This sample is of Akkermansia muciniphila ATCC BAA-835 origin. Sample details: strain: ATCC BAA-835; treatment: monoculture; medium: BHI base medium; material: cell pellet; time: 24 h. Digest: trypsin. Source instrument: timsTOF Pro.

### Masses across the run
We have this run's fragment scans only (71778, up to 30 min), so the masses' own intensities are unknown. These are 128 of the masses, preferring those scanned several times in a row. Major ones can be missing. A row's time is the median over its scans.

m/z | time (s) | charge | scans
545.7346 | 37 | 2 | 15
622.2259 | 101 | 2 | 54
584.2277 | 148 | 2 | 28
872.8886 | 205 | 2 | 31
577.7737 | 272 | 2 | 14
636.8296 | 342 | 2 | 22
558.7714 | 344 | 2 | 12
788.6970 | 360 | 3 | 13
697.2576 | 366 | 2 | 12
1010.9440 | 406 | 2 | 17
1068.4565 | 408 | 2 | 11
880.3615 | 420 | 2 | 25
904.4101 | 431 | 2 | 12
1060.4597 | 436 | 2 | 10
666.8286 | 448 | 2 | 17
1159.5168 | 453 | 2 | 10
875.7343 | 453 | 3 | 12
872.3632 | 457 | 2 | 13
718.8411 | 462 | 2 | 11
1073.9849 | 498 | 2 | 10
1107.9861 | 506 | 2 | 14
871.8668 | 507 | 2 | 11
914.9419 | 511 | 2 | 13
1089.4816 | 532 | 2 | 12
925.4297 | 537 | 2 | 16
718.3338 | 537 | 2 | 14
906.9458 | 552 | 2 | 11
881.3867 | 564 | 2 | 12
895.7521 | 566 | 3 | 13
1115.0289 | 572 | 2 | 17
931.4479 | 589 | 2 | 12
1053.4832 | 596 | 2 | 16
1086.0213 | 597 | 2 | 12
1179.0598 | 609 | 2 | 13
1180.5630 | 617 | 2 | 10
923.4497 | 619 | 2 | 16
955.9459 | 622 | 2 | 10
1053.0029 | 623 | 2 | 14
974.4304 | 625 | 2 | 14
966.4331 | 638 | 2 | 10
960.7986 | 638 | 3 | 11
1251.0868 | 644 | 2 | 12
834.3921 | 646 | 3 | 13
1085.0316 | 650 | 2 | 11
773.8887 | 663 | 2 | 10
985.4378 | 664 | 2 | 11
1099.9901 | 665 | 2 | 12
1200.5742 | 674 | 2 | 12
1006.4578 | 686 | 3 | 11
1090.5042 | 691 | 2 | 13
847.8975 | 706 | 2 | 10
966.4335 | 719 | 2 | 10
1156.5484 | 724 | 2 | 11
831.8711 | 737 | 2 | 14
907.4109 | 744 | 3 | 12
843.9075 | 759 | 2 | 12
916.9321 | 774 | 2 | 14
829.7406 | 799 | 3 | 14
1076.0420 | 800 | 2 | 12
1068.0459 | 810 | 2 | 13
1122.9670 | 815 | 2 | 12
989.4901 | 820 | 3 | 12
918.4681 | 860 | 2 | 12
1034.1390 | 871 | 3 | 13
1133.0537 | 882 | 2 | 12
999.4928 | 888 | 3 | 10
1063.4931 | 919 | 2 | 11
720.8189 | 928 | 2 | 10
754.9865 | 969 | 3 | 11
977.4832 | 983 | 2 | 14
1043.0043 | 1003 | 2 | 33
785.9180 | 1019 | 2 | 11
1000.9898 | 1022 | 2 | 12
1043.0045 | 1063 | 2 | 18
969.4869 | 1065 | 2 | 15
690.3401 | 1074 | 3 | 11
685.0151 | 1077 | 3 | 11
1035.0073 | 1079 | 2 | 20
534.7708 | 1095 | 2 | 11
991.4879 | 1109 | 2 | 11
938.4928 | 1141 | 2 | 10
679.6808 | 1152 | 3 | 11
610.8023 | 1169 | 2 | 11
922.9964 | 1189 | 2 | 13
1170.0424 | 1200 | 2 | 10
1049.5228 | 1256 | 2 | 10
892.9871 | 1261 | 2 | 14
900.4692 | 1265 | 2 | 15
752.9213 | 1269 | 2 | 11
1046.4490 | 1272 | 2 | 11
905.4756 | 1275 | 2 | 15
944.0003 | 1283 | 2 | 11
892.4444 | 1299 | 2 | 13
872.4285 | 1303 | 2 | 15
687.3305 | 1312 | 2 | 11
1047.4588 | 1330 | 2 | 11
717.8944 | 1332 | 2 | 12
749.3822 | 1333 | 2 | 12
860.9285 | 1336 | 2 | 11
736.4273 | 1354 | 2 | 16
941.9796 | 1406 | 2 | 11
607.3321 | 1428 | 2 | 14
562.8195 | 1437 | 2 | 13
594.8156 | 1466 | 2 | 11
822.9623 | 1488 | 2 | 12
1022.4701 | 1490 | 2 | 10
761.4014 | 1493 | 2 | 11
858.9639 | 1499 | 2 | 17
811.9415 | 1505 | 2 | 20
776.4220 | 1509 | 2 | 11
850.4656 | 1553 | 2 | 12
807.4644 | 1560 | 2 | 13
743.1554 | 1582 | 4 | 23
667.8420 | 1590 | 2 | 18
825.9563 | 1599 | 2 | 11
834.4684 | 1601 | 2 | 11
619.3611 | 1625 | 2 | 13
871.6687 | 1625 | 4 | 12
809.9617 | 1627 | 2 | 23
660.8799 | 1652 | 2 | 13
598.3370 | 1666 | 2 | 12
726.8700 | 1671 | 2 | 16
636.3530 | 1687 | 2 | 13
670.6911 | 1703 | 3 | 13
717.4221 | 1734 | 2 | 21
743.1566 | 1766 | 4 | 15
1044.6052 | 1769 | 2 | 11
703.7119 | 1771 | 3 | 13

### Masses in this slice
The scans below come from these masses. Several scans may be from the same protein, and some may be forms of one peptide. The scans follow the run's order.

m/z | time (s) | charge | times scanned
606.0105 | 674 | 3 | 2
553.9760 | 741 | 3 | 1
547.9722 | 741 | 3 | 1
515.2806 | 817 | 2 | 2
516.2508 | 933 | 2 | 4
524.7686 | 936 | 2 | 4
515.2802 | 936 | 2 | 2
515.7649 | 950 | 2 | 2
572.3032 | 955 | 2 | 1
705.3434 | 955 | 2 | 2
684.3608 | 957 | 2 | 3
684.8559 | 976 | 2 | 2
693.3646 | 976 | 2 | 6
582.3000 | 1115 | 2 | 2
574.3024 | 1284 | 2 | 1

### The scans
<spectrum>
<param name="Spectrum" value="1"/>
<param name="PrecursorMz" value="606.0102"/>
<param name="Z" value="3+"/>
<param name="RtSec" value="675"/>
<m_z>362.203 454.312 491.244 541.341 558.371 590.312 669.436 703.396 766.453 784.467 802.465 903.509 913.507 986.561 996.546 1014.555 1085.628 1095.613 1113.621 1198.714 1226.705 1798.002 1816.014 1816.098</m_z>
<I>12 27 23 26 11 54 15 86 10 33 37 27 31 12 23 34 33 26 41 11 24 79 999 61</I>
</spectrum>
Leading candidate: RVVVSKDETVIVEGSAK (confidence 0.99)
Matched peaks:
mz,ion
362.203,y4
491.244,y5
590.312,y6
703.396,y7
802.465,y8
903.509,y9
454.312,b4
541.341,b5
669.436,b6
784.467,b7
913.507,b8
1014.555,b9
1113.621,b10
1226.705,b11
766.453,b7-H2O
996.546,b9-H2O
1095.613,b10-H2O
986.561,a9
1085.628,a10
1198.714,a11
1816.014,prec

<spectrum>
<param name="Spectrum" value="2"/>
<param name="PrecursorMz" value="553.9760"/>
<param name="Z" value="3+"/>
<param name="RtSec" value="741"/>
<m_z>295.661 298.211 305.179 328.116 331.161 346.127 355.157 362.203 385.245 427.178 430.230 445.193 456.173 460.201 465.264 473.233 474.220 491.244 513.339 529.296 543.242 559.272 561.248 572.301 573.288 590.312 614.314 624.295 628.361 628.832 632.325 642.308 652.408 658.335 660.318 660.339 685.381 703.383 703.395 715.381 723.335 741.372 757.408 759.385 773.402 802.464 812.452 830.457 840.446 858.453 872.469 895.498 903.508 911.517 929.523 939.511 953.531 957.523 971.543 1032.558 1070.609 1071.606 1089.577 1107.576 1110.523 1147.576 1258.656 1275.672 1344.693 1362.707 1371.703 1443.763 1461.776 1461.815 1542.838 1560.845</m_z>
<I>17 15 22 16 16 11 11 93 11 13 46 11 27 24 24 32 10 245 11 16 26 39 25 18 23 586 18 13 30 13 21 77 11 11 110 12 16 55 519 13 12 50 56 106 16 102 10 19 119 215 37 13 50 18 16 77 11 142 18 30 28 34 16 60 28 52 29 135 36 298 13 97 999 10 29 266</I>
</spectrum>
Compared with scan 1, this peptide measures about 156.10 Da lighter. Recurring here: that scan's y4, y5, y6, y7, y8 and y9. Moved by the same mass: that scan's b4 to 298.211 (b3 here), b5 to 385.245 (b4 here), b6 to 513.339 (b5 here), b7 to 628.361 (b6 here), b8 to 757.408 (b7 here).
Leading candidate: VVVSKDETVIVEGSAK (confidence 0.99)
Matched peaks:
mz,ion
305.179,y3
362.203,y4
491.244,y5
590.312,y6
295.661,y6++
703.395,y7
802.464,y8
903.508,y9
1032.558,y10
1147.576,y11
1275.672,y12
1362.707,y13
1461.776,y14
1560.845,y15
298.211,b3
385.245,b4
513.339,b5
628.361,b6
757.408,b7
858.453,b8
957.523,b9
1070.609,b10
473.233,y5-H2O
474.220,y5-NH3
572.301,y6-H2O
573.288,y6-NH3
685.381,y7-H2O
1258.656,y12-NH3
1344.693,y13-H2O
1443.763,y14-H2O
1542.838,y15-H2O
840.446,b8-H2O
939.511,b9-H2O
929.523,a9
830.457,prec++
331.161,SKD internal
430.230,VSKD internal
445.193,DETV internal
460.201,SKDE internal
1071.606,b10 iso1

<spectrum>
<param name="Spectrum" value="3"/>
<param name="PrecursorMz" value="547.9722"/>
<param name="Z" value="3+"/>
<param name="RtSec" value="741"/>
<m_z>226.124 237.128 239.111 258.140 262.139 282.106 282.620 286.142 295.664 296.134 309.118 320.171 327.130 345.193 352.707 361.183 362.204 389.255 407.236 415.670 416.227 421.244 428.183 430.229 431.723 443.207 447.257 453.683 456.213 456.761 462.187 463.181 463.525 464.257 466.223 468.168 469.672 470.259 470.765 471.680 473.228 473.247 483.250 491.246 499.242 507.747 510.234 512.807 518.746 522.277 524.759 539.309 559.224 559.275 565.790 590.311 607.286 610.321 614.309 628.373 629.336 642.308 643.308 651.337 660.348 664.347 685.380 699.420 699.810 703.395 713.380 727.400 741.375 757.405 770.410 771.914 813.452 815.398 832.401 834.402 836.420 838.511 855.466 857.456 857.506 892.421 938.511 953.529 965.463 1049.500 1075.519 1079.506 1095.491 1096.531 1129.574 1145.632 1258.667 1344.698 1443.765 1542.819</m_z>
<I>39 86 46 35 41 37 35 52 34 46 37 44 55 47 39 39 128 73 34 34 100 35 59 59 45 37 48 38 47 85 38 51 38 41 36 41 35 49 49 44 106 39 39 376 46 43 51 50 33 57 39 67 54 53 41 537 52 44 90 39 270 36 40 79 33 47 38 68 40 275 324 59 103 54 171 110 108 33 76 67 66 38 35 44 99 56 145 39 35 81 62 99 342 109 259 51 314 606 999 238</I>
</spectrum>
Compared with scan 2, the neutral mass is about 18.01 Da lighter. Recurring here: scan 2's b6, b7, y4, y5, y6, y6++ and y7. Shifted by that mass: scan 2's y11 to 1129.574, y13 to 1344.698, y14 to 1443.765, y15 to 1542.819.
Leading candidate: VVVSKDET(-18.01)VIVEGSAK (confidence 0.85)
Matched peaks:
mz,ion
362.204,y4
491.246,y5
590.311,y6
295.664,y6++
703.395,y7
1129.574,y11
629.336,y12++
1344.698,y13
1443.765,y14
1542.819,y15
771.914,y15++
628.373,b6
757.405,b7
470.259,b9++
473.228,y5-H2O
685.380,y7-H2O
664.347,y13-NH3++
713.380,y14-H2O++
430.229,VSKD internal

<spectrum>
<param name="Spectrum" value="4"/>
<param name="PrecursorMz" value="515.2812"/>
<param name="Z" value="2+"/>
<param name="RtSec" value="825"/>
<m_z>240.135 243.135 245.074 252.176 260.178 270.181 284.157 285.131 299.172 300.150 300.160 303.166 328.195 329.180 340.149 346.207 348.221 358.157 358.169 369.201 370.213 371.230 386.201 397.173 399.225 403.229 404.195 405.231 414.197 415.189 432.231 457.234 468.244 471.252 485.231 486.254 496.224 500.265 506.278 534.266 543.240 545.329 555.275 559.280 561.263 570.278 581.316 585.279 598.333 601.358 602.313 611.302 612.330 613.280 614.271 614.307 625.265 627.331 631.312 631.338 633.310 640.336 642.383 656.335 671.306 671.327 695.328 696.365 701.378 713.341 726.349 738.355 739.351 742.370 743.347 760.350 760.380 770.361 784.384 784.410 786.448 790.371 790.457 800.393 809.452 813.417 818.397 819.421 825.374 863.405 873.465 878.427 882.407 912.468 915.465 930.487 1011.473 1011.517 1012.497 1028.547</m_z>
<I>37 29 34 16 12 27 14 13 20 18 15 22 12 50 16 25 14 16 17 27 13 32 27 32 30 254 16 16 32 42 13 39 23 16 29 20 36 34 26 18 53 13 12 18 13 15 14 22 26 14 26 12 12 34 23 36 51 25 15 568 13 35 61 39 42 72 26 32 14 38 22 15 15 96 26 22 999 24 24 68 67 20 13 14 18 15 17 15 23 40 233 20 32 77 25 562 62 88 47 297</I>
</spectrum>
Leading candidate: VGIEDLGQAK (confidence 0.99)
Matched peaks:
mz,ion
346.207,y3
403.229,y4
631.338,y6
760.380,y7
873.465,y8
930.487,y9
270.181,b3
399.225,b4
627.331,b6
328.195,y3-H2O
329.180,y3-NH3
386.201,y4-NH3
614.307,y6-NH3
742.370,y7-H2O
912.468,y9-H2O
457.234,y9-NH3++
371.230,a4
506.278,prec-H2O++
243.135,IE internal
245.074,ED internal
299.172,LGQ internal
340.149,IED-H2O internal
358.157,IED internal
414.197,DLGQ internal

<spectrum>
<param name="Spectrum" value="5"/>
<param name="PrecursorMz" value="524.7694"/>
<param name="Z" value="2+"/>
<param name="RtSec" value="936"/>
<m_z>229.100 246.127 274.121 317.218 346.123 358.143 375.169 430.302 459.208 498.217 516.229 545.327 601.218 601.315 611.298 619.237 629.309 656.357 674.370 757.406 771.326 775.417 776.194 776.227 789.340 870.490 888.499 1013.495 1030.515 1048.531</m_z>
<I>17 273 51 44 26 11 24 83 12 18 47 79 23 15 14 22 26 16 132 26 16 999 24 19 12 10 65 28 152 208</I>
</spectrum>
Leading candidate: C(+57.02)ITEDLGIK (confidence 0.99)
Matched peaks:
mz,ion
317.218,y3
430.302,y4
545.327,y5
674.370,y6
775.417,y7
888.499,y8
274.121,b2
375.169,b3
619.237,b5
789.340,b7
656.357,y6-H2O
757.406,y7-H2O
870.490,y8-H2O
771.326,b7-H2O
246.127,a2
1048.531,prec
346.123,TED internal
459.208,ITED internal

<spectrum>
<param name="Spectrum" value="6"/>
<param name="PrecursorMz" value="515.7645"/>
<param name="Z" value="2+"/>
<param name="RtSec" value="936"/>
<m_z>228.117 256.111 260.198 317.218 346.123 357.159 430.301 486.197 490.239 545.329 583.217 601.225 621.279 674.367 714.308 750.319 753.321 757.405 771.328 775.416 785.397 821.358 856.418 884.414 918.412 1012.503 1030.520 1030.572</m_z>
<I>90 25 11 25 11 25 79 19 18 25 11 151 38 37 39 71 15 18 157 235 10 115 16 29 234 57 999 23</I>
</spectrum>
Leading candidate: none found

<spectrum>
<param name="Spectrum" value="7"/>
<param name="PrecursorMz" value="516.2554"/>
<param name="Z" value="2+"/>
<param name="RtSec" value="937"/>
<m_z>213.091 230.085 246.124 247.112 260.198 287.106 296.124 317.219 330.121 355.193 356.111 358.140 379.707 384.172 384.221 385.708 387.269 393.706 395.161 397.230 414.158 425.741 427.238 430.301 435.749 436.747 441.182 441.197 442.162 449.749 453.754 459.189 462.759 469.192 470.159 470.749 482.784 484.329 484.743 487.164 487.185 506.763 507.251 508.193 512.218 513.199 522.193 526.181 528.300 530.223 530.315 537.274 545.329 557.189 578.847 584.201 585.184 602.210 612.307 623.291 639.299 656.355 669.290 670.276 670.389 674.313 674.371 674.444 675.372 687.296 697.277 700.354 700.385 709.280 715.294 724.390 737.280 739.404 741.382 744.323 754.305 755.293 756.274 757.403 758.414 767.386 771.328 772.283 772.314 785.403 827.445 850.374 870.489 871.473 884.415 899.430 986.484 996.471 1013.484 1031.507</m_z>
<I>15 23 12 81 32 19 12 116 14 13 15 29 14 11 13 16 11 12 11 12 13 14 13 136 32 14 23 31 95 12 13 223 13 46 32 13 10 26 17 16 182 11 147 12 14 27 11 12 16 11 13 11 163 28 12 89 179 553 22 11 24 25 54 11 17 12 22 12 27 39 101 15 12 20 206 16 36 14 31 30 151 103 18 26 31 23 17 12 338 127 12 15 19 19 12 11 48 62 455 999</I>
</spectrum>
Against scan 5, this peptide measures about 17.03 Da lighter. Shared peaks include that scan's y3, y4, y5 and y6. Shifted by that mass: scan 5's b3 to 358.140, b5 to 602.210, b7 to 772.314.
Leading candidate: C(+39.99)ITEDLGIK (confidence 0.65)
Matched peaks:
mz,ion
260.198,y2
317.219,y3
430.301,y4
545.329,y5
674.371,y6
358.140,b3
487.185,b4
602.210,b5
715.294,b6
772.314,b7
528.300,y5-NH3
656.355,y6-H2O
757.403,y7-H2O
870.489,y8-H2O
871.473,y8-NH3
435.749,y8-H2O++
584.201,b5-H2O
697.277,b6-H2O
754.305,b7-H2O
459.189,a4
687.296,a6
744.323,a7
507.251,prec-H2O++
1031.507,prec

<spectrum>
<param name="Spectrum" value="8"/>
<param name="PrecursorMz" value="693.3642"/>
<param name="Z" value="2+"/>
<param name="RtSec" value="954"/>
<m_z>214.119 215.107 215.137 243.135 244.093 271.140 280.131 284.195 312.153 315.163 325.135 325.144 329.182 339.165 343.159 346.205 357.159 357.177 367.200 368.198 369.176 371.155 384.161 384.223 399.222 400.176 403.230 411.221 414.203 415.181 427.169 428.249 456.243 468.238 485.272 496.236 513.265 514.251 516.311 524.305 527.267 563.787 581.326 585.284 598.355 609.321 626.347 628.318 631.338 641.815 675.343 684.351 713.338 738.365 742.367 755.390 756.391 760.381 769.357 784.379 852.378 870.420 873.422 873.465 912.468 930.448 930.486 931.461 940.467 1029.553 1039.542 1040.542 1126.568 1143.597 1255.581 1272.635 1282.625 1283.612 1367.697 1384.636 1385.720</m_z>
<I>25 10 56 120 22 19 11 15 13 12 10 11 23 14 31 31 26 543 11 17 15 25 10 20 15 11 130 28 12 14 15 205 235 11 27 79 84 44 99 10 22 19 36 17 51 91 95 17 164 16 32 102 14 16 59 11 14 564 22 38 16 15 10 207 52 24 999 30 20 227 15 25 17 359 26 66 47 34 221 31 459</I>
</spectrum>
Relative to scan 4, the neutral mass is about 356.17 Da heavier. Recurring here: scan 4's y3, y4, y6, y7, y8 and y9. Moved by the same mass: scan 4's b3 to 626.347 (b6 here), b4 to 755.390 (b7 here).
Leading candidate: LENVGIEDLGQAK (confidence 0.99)
Matched peaks:
mz,ion
346.205,y3
403.230,y4
516.311,y5
631.338,y6
760.381,y7
873.465,y8
930.486,y9
1029.553,y10
1143.597,y11
1272.635,y12
243.135,b2
357.177,b3
456.243,b4
513.265,b5
626.347,b6
755.390,b7
870.420,b8
742.367,y7-H2O
912.468,y9-H2O
1126.568,y11-NH3
563.787,y11-NH3++
339.165,b3-H2O
496.236,b5-NH3
609.321,b6-NH3
738.365,b7-NH3
215.137,a2
329.182,a3
428.249,a4
485.272,a5
598.355,a6
1385.720,prec
214.119,NV internal
244.093,EN internal
271.140,NVG internal
343.159,ENV internal
384.223,NVGI internal
399.222,VGIE internal
415.181,GIED internal

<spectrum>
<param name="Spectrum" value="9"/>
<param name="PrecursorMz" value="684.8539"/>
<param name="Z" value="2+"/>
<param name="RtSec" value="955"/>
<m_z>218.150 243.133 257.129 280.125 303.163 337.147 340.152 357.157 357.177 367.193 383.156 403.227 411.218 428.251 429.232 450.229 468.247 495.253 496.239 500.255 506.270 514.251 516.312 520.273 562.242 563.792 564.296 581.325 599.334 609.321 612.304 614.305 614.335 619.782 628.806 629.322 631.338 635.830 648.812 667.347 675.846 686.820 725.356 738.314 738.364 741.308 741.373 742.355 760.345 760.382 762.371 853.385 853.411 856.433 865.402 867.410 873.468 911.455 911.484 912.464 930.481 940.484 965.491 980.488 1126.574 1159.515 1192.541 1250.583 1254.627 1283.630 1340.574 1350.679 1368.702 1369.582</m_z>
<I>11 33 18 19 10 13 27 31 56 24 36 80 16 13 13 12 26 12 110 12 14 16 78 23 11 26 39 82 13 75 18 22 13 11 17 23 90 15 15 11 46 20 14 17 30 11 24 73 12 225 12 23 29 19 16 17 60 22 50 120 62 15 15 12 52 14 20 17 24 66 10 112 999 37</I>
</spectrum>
Against scan 8, the neutral mass is about 17.02 Da lighter. Shared peaks include that scan's b2, y4, y5, y6, y7, y8 and y9. Shifted by that mass: that scan's b3 to 340.152, b5 to 496.239, b6 to 609.321, b7 to 738.364, b8 to 853.385.
Leading candidate: LEN(-17.03)VGIEDLGQAK (confidence 0.65)
Matched peaks:
mz,ion
218.150,y2
403.227,y4
516.312,y5
631.338,y6
760.382,y7
873.468,y8
930.481,y9
1126.574,y11
563.792,y11++
243.133,b2
340.152,b3
496.239,b5
609.321,b6
738.364,b7
853.385,b8
614.305,y6-NH3
856.433,y8-NH3
912.464,y9-H2O
506.270,y10-H2O++
581.325,a6
675.846,prec-H2O++
1368.702,prec
383.156,EN(-17.03)VG internal

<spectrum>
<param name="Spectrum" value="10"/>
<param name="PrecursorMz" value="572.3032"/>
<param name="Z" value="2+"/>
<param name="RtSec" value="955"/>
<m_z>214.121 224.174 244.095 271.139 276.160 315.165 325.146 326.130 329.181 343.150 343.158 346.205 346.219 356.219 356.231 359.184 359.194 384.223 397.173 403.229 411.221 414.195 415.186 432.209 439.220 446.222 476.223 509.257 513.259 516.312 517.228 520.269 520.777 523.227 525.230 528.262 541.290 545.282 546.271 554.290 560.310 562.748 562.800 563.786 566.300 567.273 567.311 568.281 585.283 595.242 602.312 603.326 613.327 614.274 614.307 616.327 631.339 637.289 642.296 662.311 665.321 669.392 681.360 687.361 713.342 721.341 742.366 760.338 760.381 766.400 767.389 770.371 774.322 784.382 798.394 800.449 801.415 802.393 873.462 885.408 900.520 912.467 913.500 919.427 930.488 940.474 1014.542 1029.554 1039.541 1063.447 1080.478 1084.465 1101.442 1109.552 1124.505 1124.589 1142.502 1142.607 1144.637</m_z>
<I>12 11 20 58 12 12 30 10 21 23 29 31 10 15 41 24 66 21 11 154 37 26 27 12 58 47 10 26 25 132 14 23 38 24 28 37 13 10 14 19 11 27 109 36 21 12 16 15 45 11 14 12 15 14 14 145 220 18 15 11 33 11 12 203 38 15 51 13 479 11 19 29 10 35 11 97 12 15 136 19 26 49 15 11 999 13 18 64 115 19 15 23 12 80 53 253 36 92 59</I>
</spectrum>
Relative to scan 4, this peptide measures about 114.04 Da heavier. Shared peaks include that scan's y3, y4, y6, y7, y8 and y9. Shifted by that mass: that scan's b3 to 384.223 (b4 here).
Leading candidate: NVGIEDLGQAK (confidence 0.99)
Matched peaks:
mz,ion
346.205,y3
403.229,y4
516.312,y5
631.339,y6
760.381,y7
873.462,y8
930.488,y9
1029.554,y10
271.139,b3
384.223,b4
798.394,b8
329.181,y3-NH3
613.327,y6-H2O
614.307,y6-NH3
742.366,y7-H2O
912.467,y9-H2O
356.231,a4
563.786,prec-NH3++
414.195,DLGQ internal

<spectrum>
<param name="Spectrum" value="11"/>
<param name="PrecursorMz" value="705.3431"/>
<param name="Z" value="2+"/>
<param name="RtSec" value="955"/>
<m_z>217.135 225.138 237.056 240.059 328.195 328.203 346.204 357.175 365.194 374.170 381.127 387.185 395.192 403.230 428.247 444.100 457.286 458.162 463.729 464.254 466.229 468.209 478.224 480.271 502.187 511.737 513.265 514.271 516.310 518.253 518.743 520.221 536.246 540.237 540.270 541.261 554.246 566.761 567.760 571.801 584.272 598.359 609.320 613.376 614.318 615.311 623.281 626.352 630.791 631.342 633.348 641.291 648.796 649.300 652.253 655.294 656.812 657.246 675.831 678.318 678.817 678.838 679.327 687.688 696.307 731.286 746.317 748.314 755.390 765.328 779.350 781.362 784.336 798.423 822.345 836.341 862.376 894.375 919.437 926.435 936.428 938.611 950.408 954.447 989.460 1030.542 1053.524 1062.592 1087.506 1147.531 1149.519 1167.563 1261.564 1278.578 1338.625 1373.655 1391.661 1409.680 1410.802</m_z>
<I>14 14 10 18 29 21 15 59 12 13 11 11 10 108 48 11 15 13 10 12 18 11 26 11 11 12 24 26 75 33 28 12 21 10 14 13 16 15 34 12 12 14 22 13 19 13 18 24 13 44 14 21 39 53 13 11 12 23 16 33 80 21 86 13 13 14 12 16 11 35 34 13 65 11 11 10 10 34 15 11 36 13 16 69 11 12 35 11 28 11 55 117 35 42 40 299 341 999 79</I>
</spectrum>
Compared with scan 8, this peptide measures about 23.96 Da heavier. Recurring here: scan 8's b3, b5, b6, y3, y4, y5 and y6. Moved by the same mass: that scan's b7 to 779.350, b8 to 894.375, y7 to 784.336, y9 to 954.447, y10 to 1053.524.
Leading candidate: LENVGIEDLGQAK, carrying an aluminium ion in place of three protons (+23.958 Da) at an undetermined site (confidence 0.90)
Matched peaks:
mz,ion
346.204,y3
403.230,y4
516.310,y5
631.342,y6
784.336,y7
954.447,y9
1053.524,y10
1167.563,y11
584.272,y11++
648.796,y12++
357.175,b3
513.265,b5
626.352,b6
779.350,b7
894.375,b8
328.195,y3-H2O
614.318,y6-NH3
936.428,y9-H2O
518.253,y10-H2O++
518.743,y10-NH3++
1278.578,y12-H2O
609.320,b6-NH3
989.460,b9-H2O
1409.680,prec
649.300,y12++ iso1

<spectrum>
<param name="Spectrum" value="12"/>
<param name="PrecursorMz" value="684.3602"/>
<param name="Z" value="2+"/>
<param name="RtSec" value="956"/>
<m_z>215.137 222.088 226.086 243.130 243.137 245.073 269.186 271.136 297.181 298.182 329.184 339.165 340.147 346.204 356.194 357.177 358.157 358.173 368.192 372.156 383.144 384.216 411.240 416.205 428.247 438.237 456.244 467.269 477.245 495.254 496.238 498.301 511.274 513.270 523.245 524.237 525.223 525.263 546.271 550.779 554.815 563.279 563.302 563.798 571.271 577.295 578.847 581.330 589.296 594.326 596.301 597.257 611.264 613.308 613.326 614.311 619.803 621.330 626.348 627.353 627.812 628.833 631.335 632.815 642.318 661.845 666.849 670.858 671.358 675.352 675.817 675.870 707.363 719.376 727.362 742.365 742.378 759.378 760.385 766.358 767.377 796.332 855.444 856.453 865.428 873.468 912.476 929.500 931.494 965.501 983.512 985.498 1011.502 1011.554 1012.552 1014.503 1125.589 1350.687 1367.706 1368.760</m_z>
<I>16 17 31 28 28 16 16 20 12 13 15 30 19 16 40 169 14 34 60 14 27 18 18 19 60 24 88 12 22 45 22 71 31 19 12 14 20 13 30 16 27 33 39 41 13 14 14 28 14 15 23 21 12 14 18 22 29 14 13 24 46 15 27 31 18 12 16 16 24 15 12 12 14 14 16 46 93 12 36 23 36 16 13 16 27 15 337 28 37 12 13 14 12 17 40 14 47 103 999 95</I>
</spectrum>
Leading candidate: LENVGIE(-18.01)DLGQAK (confidence 0.30); alternatively LENVGIED(-18.01)LGQAK (confidence 0.10)
Matched peaks, assuming the first:
mz,ion
346.204,y3
631.335,y6
742.378,y7
855.444,y8
912.476,y9
1011.554,y10
1125.589,y11
563.302,y11++
627.812,y12++
243.137,b2
357.177,b3
456.244,b4
513.270,b5
626.348,b6
965.501,b9
613.326,y6-H2O
614.311,y6-NH3
339.165,b3-H2O
340.147,b3-NH3
438.237,b4-H2O
495.254,b5-H2O
496.238,b5-NH3
719.376,b7-H2O
215.137,a2
329.184,a3
428.247,a4
675.352,prec-H2O++

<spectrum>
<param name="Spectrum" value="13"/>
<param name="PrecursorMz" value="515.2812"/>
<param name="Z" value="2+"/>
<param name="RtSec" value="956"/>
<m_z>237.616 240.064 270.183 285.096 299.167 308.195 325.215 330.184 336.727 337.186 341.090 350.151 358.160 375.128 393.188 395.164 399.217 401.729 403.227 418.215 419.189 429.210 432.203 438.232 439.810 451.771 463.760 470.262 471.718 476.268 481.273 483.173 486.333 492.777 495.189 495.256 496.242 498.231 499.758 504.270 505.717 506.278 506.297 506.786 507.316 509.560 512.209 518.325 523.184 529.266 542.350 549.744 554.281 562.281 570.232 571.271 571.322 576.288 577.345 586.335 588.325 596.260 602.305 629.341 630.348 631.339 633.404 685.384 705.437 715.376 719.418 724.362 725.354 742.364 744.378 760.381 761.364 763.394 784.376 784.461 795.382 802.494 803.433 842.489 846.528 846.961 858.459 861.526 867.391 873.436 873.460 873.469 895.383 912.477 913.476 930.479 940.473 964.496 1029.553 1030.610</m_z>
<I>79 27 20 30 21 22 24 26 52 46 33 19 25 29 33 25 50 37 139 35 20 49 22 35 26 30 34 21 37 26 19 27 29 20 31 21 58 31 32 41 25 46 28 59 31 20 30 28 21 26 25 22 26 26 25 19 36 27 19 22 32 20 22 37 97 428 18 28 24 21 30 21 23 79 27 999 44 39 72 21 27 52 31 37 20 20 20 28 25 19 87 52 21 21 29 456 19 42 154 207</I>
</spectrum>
Same precursor as scan 4, but 2 min later. Shared peaks include scan 4's b3, b4, y4, y6, y7, y8 and y9.
Leading candidate: VGIEDLGQAK (confidence 0.99)
Matched peaks:
mz,ion
403.227,y4
631.339,y6
760.381,y7
873.469,y8
930.479,y9
270.183,b3
399.217,b4
742.364,y7-H2O
912.477,y9-H2O
913.476,y9-NH3
496.242,b5-H2O
795.382,b8-NH3
506.278,prec-H2O++
1029.553,prec
358.160,IED internal

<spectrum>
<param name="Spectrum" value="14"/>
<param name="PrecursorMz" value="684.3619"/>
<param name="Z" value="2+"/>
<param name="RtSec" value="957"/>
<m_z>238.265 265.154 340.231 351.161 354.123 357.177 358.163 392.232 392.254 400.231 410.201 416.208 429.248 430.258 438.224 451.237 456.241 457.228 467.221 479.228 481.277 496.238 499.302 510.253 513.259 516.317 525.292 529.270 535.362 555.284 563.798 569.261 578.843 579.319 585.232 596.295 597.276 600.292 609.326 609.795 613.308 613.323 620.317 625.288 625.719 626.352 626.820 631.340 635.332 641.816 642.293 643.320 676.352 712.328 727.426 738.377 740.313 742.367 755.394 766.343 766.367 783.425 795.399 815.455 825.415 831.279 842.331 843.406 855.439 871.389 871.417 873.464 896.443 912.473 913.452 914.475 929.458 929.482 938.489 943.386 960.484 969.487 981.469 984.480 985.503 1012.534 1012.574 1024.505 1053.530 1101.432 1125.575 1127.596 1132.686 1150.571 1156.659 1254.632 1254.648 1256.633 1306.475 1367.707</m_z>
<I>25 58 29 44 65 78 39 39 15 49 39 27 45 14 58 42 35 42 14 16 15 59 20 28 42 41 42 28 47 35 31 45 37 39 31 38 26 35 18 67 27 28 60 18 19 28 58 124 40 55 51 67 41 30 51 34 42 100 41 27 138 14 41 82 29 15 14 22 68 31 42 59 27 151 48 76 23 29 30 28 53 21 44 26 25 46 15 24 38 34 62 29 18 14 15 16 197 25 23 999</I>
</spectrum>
Compared with scan 8, this peptide measures about 18.00 Da lighter. The peaks in common include that scan's b3, b4, b5, b6, y5 and y6. Moved by the same mass: that scan's y7 to 742.367, y9 to 912.473, y11 to 1125.575, y12 to 1254.632.
Leading candidate: LENVGIE(-18.01)DLGQAK (confidence 0.65); alternatively LENVGIED(-18.01)LGQAK (confidence 0.25)
Matched peaks, assuming the first:
mz,ion
516.317,y5
631.340,y6
742.367,y7
912.473,y9
1125.575,y11
1254.632,y12
357.177,b3
456.241,b4
513.259,b5
626.352,b6
1150.571,b11
613.323,y6-H2O
496.238,b5-NH3
609.326,b6-NH3
1367.707,prec

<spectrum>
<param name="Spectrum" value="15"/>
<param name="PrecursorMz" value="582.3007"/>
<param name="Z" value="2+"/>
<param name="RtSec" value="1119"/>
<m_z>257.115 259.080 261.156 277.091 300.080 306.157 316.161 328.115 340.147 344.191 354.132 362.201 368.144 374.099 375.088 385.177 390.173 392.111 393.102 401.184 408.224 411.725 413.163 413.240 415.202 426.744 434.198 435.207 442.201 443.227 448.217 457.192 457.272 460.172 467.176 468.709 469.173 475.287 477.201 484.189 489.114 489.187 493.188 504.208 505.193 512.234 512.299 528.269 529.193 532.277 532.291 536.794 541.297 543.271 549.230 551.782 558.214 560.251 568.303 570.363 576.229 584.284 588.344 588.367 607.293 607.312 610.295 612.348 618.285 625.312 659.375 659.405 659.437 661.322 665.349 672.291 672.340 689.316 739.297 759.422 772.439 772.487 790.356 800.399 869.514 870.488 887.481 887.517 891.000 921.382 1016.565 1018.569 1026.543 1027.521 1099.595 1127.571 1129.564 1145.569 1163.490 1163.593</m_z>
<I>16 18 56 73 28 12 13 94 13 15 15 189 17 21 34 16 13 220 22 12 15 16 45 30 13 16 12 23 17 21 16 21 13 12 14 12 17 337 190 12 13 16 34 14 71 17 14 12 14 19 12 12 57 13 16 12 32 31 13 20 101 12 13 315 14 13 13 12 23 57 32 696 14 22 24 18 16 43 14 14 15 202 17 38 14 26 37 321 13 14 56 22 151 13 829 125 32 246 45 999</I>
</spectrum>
Leading candidate: M(+15.99)EDIAILTGGK (confidence 0.99)
Matched peaks:
mz,ion
261.156,y3
362.201,y4
475.287,y5
588.367,y6
659.405,y7
772.487,y8
887.517,y9
1016.565,y10
392.111,b3
505.193,b4
576.229,b5
689.316,b6
344.191,y4-H2O
457.272,y5-H2O
570.363,y6-H2O
869.514,y9-H2O
870.488,y9-NH3
328.115,b3-CH4SO
374.099,b3-H2O
512.234,b5-CH4SO
558.214,b5-H2O
625.312,b6-CH4SO
477.201,a4
661.322,a6
1163.593,prec
413.240,DIAI internal

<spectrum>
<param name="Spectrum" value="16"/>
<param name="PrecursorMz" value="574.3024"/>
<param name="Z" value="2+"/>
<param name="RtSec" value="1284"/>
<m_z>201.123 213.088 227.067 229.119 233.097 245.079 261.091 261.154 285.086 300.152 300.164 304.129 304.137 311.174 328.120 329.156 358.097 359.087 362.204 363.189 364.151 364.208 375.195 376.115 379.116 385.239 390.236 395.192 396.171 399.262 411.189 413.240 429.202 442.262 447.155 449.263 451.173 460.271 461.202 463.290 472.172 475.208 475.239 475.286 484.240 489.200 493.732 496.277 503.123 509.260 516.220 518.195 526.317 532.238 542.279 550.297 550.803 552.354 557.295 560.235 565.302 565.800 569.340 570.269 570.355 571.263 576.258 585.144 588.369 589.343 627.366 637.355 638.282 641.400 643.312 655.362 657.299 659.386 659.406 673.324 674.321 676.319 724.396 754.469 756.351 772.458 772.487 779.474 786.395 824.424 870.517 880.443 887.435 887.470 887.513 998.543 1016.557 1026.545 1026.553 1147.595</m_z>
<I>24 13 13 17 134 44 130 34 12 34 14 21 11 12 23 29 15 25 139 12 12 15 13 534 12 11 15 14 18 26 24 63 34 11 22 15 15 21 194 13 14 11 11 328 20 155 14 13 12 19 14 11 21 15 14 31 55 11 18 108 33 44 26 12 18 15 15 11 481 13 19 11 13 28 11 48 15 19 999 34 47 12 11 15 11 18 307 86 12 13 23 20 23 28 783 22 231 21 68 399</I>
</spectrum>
Compared with scan 15, the neutral mass is about 16.00 Da lighter. Shared peaks include scan 15's y3, y4, y5, y6, y7, y8, y9 and y10. Moved by the same mass: scan 15's b3 to 376.115, b4 to 489.200, b5 to 560.235, b6 to 673.324.
Leading candidate: MEDIAILTGGK (confidence 0.99)
Matched peaks:
mz,ion
261.154,y3
362.204,y4
475.286,y5
588.369,y6
659.406,y7
772.487,y8
887.513,y9
1016.557,y10
261.091,b2
376.115,b3
489.200,b4
560.235,b5
673.324,b6
786.395,b7
570.355,y6-H2O
641.400,y7-H2O
754.469,y8-H2O
998.543,y10-H2O
233.097,a2
461.202,a4
532.238,a5
565.302,prec-H2O++
1147.595,prec
201.123,DI-CO internal
229.119,DI internal
300.152,DIA internal
399.262,AILT internal
413.240,DIAI internal
565.800,prec-H2O++ iso1

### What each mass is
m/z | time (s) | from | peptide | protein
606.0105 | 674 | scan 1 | RVVVSKDETVIVEGSAK | groEL
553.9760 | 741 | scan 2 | VVVSKDETVIVEGSAK | groEL
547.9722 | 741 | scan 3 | VVVSKDET(-18.01)VIVEGSAK | groEL
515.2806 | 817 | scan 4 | VGIEDLGQAK | groEL
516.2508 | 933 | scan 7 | C(+39.99)ITEDLGIK (uncertain) | groEL, if the peptide is right
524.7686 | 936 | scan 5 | C(+57.02)ITEDLGIK | groEL
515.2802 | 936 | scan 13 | VGIEDLGQAK | groEL
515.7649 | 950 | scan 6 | unlabelled | -
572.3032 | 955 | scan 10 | NVGIEDLGQAK | groEL
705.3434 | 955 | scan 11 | LENVGIEDLGQAK and an aluminium ion in place of three protons (+23.958 Da), position not fixed by the fragments | groEL
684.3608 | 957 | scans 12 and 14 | LENVGIE(-18.01)DLGQAK (site uncertain) | groEL
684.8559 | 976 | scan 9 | LEN(-17.03)VGIEDLGQAK (uncertain) | groEL, if the peptide is right
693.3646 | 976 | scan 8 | LENVGIEDLGQAK | groEL
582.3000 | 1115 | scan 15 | M(+15.99)EDIAILTGGK | groEL
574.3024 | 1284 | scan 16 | MEDIAILTGGK | groEL

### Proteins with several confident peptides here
- Scans 1, 2, 3, 4, 5, 8, 10, 11, 13, 14, 15 and 16: 7 peptides of Chaperonin GroEL (groEL, B2UKV8). These scans cover residues 288-337 of its 550 residues. Scans 7, 9 and 12 may belong here too.